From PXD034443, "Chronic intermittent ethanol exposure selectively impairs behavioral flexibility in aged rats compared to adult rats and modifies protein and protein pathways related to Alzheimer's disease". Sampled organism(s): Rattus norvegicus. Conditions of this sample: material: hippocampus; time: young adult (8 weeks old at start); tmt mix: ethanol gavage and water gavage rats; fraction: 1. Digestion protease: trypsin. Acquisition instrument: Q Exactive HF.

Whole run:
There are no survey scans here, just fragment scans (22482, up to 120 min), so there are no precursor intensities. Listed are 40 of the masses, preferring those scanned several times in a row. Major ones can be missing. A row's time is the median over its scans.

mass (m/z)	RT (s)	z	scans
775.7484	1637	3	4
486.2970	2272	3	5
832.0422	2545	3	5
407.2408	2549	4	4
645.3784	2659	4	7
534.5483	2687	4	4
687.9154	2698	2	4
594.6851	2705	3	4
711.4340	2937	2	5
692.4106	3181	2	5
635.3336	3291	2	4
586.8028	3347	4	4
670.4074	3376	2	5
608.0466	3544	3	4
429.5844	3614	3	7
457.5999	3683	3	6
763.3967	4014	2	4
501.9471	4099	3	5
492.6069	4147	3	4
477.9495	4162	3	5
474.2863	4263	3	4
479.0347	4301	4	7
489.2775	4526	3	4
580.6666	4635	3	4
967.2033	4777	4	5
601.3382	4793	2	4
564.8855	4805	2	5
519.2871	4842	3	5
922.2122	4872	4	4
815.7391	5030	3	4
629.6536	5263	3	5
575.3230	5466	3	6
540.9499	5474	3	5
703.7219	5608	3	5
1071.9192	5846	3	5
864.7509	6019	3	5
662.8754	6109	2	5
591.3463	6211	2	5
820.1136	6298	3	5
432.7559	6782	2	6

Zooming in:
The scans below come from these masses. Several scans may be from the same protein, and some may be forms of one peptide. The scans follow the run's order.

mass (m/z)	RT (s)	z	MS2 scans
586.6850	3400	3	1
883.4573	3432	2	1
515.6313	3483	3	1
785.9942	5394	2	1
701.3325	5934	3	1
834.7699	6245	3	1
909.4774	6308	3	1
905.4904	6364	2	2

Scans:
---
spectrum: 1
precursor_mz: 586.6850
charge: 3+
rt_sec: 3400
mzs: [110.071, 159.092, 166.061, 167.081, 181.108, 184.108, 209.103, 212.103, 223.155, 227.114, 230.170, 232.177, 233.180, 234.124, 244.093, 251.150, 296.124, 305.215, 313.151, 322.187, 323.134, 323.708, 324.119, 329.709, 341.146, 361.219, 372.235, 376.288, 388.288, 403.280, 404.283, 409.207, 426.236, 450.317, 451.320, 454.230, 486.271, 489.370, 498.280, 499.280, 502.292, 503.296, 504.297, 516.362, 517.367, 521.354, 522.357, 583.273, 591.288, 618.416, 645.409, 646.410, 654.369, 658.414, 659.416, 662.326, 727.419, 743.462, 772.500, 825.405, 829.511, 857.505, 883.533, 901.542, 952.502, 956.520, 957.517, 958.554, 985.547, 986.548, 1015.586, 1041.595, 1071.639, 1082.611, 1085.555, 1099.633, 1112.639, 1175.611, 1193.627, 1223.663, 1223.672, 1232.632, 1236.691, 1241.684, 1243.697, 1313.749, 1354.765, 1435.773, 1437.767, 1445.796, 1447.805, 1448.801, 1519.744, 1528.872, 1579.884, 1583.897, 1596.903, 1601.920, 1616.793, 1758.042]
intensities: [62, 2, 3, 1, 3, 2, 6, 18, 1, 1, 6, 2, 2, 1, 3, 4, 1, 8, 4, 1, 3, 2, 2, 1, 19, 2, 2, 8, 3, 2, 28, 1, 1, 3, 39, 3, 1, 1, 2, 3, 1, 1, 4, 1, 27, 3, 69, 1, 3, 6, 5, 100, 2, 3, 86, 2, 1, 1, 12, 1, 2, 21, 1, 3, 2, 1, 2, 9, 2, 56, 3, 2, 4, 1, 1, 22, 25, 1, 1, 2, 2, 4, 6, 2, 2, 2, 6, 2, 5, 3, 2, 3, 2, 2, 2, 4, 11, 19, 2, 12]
Sequence: [TMTpro]-VIEPNEIHAK[TMTpro]
Probability correct: 0.99
Peak identities: 110.071 immonium H; 181.108 internal HA-CO; 184.108 internal PN-CO; 209.103 internal HA; 212.103 internal PN; 223.155 internal IH-CO; 244.093 internal NE; 251.150 internal IH; 305.215 tag ion; 322.187 internal IHA; 323.134 internal EPN-H2O; 341.146 internal EPN; 376.288 a1; 404.283 b1; 451.320 y1; 454.230 internal IEPN; 489.370 a2; 517.367 b2; 522.357 y2; 591.288 internal PNEIH; 618.416 a3; 646.410 b3; 654.369 b9 2+; 659.416 y3; 662.326 internal PNEIHA; 743.462 b4; 772.500 y4; 829.511 a5; 857.505 b5; 883.533 y5-H2O; 901.542 y5; 958.554 a6; 986.548 b6; 1015.586 y6; 1071.639 a7; 1082.611 b7-NH3; 1099.633 b7; 1112.639 y7; 1223.672 y8-H2O; 1236.691 b8; 1241.684 y8; 1354.765 y9; 1758.042 precursor

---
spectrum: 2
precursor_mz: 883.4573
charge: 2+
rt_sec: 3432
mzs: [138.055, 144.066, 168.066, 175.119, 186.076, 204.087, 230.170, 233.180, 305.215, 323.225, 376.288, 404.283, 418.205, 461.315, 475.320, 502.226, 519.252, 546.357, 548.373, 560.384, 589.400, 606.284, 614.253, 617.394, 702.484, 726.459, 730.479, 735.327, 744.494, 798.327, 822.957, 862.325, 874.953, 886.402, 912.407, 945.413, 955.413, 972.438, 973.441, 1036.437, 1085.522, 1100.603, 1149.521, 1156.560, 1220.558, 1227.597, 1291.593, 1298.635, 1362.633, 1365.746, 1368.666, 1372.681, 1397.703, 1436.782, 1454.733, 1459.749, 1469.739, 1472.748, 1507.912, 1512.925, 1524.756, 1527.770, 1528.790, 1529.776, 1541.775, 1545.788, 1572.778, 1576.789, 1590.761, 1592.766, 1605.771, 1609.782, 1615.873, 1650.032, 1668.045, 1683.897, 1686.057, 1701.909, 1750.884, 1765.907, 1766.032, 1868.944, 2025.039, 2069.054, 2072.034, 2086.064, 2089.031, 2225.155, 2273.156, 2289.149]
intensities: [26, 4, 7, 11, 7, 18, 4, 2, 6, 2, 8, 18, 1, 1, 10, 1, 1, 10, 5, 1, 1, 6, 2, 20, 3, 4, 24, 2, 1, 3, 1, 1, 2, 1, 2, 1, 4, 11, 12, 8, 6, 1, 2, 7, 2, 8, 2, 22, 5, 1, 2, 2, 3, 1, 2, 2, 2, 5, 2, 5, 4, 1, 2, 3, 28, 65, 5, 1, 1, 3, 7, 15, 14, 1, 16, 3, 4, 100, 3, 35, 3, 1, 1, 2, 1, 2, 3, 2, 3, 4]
Sequence: [TMTpro]-VAAALPGM[Oxidation]ESTQDR
Probability correct: 0.99
Peak identities: 175.119 y1; 305.215 tag ion; 376.288 a1; 404.283 b1; 418.205 y3; 475.320 b2; 502.226 y4-NH3; 519.252 y4; 546.357 b3; 589.400 a4; 606.284 y5; 617.394 b4; 702.484 a5; 730.479 b5; 735.327 y6; 972.438 y9-CH4SO; 973.441 y9-CH4SO M+1; 1036.437 y9; 1085.522 y10-CH4SO; 1149.521 y10; 1156.560 y11-CH4SO; 1220.558 y11; 1227.597 y12-CH4SO; 1291.593 y12; 1298.635 y13-CH4SO; 1362.633 y13; 1459.749 b12-NH3; 1765.907 precursor

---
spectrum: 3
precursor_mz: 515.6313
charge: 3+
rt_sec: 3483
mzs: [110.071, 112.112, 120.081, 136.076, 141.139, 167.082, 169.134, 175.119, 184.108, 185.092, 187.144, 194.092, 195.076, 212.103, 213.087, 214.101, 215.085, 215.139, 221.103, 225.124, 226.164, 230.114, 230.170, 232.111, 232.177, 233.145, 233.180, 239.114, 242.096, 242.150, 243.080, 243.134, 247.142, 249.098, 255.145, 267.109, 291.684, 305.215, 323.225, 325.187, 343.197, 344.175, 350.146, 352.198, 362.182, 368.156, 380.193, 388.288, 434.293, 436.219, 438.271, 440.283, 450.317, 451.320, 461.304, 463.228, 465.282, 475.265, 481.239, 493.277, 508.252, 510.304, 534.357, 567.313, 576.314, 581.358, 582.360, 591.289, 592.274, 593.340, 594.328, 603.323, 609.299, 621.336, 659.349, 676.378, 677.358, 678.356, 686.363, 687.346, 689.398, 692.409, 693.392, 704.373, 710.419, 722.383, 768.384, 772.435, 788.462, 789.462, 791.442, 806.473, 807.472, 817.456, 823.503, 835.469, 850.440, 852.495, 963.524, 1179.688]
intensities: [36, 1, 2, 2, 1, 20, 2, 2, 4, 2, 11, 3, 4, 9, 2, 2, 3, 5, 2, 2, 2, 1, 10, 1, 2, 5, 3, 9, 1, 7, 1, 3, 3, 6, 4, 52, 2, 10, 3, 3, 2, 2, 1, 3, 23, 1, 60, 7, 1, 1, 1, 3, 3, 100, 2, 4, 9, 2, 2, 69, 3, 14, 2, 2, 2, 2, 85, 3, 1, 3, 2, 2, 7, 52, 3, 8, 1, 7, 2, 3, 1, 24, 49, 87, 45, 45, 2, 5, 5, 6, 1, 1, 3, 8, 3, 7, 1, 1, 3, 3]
Sequence: HEIIQTLQMK[TMTpro]
Probability correct: 0.99
Peak identities: 110.071 immonium H; 187.144 internal TL-CO; 212.103 internal QT-H2O; 215.139 internal TL; 225.124 internal EI-H2O; 226.164 y1 2+; 230.114 internal QT; 239.114 a2; 242.150 internal IQ; 243.134 internal EI; 247.142 b4 2+; 249.098 b2-H2O; 267.109 b2; 291.684 y2 2+; 305.215 tag ion; 325.187 internal IQT-H2O; 343.197 internal IQT; 352.198 a3; 362.182 b3-H2O; 380.193 b3; 434.293 y1-NH3; 451.320 y1; 465.282 a4; 475.265 b4-H2O; 493.277 b4; 582.360 y2; 593.340 a5; 603.323 b5-H2O; 621.336 b5; 692.409 y3-H2O; 693.392 y3-NH3; 704.373 b6-H2O; 710.419 y3; 722.383 b6; 806.473 y4-NH3; 807.472 a7; 817.456 b7-H2O; 823.503 y4; 835.469 b7; 963.524 b8

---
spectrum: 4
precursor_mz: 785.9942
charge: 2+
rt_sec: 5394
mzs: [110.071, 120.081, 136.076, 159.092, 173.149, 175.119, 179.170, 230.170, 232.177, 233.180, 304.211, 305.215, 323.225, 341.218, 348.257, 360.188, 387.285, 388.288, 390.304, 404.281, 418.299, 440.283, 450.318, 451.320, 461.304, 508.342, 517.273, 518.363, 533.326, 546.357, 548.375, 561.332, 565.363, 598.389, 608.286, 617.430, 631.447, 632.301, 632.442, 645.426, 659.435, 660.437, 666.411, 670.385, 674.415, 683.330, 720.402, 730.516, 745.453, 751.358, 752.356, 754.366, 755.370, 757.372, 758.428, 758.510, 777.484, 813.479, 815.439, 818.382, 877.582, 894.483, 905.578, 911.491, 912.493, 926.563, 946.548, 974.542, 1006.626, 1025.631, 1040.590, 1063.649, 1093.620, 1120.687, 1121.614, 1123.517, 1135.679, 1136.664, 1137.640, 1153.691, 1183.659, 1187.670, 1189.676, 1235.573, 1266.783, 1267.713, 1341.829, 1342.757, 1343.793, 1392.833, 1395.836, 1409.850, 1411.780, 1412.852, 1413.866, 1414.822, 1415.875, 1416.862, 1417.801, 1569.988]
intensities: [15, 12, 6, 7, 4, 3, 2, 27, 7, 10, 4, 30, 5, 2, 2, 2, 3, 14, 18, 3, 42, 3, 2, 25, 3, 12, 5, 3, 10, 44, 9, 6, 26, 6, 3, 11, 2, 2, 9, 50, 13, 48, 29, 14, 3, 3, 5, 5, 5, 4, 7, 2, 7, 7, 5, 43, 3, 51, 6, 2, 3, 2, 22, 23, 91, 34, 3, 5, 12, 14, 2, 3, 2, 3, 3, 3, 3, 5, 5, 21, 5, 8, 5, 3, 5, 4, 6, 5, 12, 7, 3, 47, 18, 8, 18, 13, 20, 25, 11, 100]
Sequence: [TMTpro]-IQVIFTGGK[TMTpro]
Probability correct: 0.99
Peak identities: 120.081 immonium F; 305.215 tag ion; 341.218 internal QVI; 390.304 a1; 418.299 b1; 451.320 y1; 508.342 y2; 518.363 a2; 546.357 b2; 565.363 y3; 617.430 a3; 645.426 b3; 666.411 y4; 730.516 a4; 758.510 b4; 777.484 precursor-NH3 2+; 813.479 y5; 877.582 a5; 905.578 b5; 926.563 y6; 1006.626 b6; 1025.631 y7; 1063.649 b7; 1135.679 y8-H2O; 1136.664 y8-NH3; 1153.691 y8

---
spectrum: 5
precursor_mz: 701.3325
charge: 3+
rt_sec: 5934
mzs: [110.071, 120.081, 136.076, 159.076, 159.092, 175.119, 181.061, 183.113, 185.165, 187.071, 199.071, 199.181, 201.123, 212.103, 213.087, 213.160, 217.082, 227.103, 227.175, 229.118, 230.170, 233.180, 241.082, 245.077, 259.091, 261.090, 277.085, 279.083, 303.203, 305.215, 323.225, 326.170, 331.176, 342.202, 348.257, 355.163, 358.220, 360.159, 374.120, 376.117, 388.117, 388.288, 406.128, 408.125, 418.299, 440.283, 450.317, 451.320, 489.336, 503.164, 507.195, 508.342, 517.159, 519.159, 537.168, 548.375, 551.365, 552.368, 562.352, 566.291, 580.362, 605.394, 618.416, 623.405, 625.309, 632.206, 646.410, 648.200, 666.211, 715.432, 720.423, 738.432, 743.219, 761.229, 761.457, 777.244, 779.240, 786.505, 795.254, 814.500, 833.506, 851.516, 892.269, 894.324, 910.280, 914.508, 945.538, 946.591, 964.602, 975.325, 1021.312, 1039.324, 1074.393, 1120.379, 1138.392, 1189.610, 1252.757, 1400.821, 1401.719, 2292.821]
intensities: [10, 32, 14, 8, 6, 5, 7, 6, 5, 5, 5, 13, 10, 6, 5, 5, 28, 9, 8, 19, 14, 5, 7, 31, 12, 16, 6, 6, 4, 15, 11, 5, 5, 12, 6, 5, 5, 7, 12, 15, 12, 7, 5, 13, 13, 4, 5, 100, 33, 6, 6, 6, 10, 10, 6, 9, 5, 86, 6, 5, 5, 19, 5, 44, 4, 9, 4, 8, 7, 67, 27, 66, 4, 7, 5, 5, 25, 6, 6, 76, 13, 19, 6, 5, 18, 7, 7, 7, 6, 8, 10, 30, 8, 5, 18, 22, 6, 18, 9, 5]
Sequence: DEEEEM[Oxidation]MEVLLDATK[TMTpro]
Probability correct: 0.98
Peak identities: 159.076 internal DA-CO; 185.165 internal VL-CO; 187.071 internal DA; 199.181 internal LL-CO; 201.123 internal EV-CO; 213.160 internal VL; 217.082 a2; 227.175 internal LL; 229.118 internal EV; 241.082 internal EE-H2O; 245.077 b2; 259.091 internal EE; 261.090 internal ME; 277.085 internal EM[Oxidation]; 279.083 internal M[Oxidation]M; 303.203 y3-H2O 2+; 305.215 tag ion; 342.202 internal EVL; 360.159 internal MEV; 374.120 b3; 388.117 internal EEM[Oxidation]-H2O; 406.128 internal EEM[Oxidation]; 408.125 internal EM[Oxidation]M; 451.320 y1; 503.164 b4; 507.195 internal M[Oxidation]MEV; 537.168 internal EEM[Oxidation]M; 552.368 y2; 605.394 y3-H2O; 623.405 y3; 632.206 b5; 720.423 y4-H2O; 738.432 y4; 761.229 b6-H2O; 779.240 b6; 833.506 y5-H2O; 851.516 y5; 892.269 b7-H2O; 910.280 b7; 946.591 y6-H2O; 964.602 y6; 975.325 b8-CH4SO; 1021.312 b8-H2O; 1039.324 b8; 1074.393 b9-CH4SO; 1120.379 b9-H2O; 1138.392 b9

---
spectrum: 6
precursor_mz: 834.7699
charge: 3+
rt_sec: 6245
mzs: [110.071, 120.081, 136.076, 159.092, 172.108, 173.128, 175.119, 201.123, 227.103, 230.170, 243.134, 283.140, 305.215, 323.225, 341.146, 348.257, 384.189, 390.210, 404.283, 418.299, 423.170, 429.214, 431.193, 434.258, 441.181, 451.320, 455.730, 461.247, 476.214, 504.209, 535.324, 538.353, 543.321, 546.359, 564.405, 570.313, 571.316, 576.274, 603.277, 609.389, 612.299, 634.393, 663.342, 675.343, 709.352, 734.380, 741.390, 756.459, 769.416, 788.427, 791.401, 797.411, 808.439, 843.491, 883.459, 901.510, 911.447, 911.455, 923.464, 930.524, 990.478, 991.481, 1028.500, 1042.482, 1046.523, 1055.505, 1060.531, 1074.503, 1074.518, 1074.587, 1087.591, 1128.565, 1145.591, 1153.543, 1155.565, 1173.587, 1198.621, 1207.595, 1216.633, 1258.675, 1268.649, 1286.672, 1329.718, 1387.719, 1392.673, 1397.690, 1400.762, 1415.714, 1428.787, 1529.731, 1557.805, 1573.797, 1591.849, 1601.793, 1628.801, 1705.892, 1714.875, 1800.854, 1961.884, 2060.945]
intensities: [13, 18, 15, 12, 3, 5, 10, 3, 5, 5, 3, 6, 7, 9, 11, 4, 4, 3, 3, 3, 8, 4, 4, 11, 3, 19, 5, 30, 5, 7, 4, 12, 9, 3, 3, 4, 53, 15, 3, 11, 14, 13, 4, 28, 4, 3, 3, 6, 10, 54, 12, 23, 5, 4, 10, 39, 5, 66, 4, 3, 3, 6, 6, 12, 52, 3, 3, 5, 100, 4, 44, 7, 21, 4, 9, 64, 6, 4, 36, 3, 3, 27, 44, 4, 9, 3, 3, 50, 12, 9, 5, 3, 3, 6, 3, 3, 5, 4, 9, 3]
Sequence: [TMTpro]-EHPENYVLEWLLVDASGAR
Probability correct: 0.99
Peak identities: 110.071 immonium H; 136.076 immonium Y; 159.092 immonium W; 175.119 y1; 227.103 internal PE; 243.134 internal LE; 305.215 tag ion; 341.146 internal PEN; 390.210 y4; 429.214 internal LEW; 434.258 b1; 461.247 y5; 504.209 internal PENY; 543.321 a2; 571.316 b2; 576.274 y6; 603.277 internal PENYV; 675.343 y7; 769.416 a4; 788.427 y8; 797.411 b4; 883.459 a5; 901.510 y9; 911.455 b5; 1046.523 a6; 1074.518 b6; 1087.591 y10; 1145.591 a7; 1173.587 b7; 1198.621 y11-H2O; 1216.633 y11; 1258.675 a8; 1268.649 b8-H2O; 1286.672 b8; 1329.718 y12; 1387.719 a9; 1415.714 b9; 1428.787 y13; 1573.797 a10; 1591.849 y14; 1601.793 b10; 1705.892 y15; 1714.875 b11

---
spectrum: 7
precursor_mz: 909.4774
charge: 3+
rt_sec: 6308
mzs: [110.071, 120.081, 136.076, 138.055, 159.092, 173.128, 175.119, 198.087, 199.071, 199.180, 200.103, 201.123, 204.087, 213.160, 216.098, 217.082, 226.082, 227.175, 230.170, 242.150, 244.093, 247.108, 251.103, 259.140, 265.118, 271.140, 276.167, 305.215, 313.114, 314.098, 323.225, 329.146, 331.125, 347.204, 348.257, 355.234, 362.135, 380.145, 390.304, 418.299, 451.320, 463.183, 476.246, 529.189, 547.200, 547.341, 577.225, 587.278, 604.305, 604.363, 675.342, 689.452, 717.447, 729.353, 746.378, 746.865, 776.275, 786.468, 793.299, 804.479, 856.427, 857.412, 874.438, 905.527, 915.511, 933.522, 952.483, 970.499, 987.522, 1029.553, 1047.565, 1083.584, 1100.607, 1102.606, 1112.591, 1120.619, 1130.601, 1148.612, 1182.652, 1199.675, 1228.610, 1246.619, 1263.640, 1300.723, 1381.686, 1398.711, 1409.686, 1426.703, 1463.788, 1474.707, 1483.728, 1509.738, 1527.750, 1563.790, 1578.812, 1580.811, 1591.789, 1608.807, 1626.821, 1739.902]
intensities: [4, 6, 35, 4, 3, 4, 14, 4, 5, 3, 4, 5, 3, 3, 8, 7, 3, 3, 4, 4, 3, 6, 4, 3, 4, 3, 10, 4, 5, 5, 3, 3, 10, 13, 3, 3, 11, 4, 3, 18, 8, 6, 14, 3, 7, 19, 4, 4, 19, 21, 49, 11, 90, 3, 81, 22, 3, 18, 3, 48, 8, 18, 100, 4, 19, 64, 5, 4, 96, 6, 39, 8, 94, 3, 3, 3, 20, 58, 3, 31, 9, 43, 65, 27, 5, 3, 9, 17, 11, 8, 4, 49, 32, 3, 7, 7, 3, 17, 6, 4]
Sequence: [TMTpro]-LEGLSENTDYTVLLQAAQEATR
Probability correct: 0.99
Peak identities: 136.076 immonium Y; 173.128 internal LS-CO; 175.119 y1; 198.087 internal NT-H2O; 199.071 internal SE-H2O; 199.180 internal LL-CO; 200.103 internal QA; 201.123 internal LS; 213.160 internal VL; 216.098 internal NT; 217.082 internal SE; 226.082 internal EN-H2O; 227.175 internal LL; 242.150 internal LQ; 244.093 internal EN; 247.108 internal YT-H2O; 259.140 y2-NH3; 265.118 internal YT; 271.140 internal QAA; 276.167 y2; 305.215 tag ion; 313.114 internal SEN-H2O; 329.146 internal AQE; 331.125 internal SEN; 347.204 y3; 355.234 internal LLQ; 362.135 internal TDY-H2O; 380.145 internal TDY; 390.304 a1; 418.299 b1; 476.246 y4; 547.341 b2; 587.278 y5-NH3; 604.305 y5; 604.363 b3; 675.342 y6; 689.452 a4; 717.447 b4; 729.353 y7-NH3; 746.378 y7; 786.468 b5-H2O; 804.479 b5; 856.427 y8-H2O; 857.412 y8-NH3; 874.438 y8; 905.527 a6; 915.511 b6-H2O; 933.522 b6; 970.499 y9-NH3; 987.522 y9; 1029.553 b7-H2O; 1047.565 b7; 1083.584 y10-NH3; 1100.607 y10; 1120.619 a8; 1130.601 b8-H2O; 1148.612 b8; 1182.652 y11-NH3; 1199.675 y11; 1246.619 b9-NH3; 1263.640 b9; 1300.723 y12; 1398.711 a10; 1409.686 b10-NH3; 1426.703 b10; 1463.788 y13; 1509.738 b11-H2O; 1527.750 b11; 1578.812 y14; 1608.807 b12-H2O; 1626.821 b12; 1739.902 b13

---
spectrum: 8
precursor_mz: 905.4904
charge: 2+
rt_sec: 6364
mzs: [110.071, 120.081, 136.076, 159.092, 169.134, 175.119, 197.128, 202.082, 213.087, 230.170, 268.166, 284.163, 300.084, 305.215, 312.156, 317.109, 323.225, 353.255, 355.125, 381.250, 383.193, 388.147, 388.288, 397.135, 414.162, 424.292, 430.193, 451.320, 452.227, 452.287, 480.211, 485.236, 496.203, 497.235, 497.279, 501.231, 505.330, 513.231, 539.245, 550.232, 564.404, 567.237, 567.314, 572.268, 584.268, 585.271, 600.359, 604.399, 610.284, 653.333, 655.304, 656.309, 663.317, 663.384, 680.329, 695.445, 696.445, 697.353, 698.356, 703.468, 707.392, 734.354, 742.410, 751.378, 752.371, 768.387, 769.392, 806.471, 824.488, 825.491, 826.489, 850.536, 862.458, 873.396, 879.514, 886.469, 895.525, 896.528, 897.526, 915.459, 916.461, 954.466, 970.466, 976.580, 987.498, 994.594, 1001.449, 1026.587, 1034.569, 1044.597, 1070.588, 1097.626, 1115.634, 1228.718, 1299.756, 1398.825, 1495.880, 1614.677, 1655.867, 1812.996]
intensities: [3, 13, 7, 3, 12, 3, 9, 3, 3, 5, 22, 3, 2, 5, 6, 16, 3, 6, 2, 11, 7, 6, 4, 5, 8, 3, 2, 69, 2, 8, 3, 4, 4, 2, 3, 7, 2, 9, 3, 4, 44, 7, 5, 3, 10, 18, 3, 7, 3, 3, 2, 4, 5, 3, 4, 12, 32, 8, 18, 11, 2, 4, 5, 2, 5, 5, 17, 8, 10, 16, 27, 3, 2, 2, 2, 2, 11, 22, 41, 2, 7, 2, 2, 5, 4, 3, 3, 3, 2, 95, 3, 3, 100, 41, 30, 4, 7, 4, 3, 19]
Sequence: unidentified

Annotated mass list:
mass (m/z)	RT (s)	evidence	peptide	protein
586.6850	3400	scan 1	[TMTpro]-VIEPNEIHAK[TMTpro]	Selenbp1
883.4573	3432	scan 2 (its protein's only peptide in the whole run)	[TMTpro]-VAAALPGM[Oxidation]ESTQDR	Rab6a (rests on one peptide)
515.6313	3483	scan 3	HEIIQTLQMK[TMTpro]	Selenbp1
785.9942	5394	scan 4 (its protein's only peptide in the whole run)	[TMTpro]-IQVIFTGGK[TMTpro]	Slc7a10 (rests on one peptide)
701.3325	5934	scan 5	DEEEEM[Oxidation]MEVLLDATK[TMTpro]	Tnr
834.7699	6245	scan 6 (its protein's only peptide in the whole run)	[TMTpro]-EHPENYVLEWLLVDASGAR	Bcam (rests on one peptide)
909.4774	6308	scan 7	[TMTpro]-LEGLSENTDYTVLLQAAQEATR	Tnr
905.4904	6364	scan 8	unknown	-

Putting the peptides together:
- Scans 1 and 3: 2 peptides of Methanethiol oxidase (Selenbp1, Q8VIF7). These scans cover residues 121-130 and 236-245 of its 472 residues.
- Scans 5 and 7: 2 peptides of Tenascin-R (Tnr, Q05546). These scans cover residues 811-825 and 1094-1115 of its 1356 residues.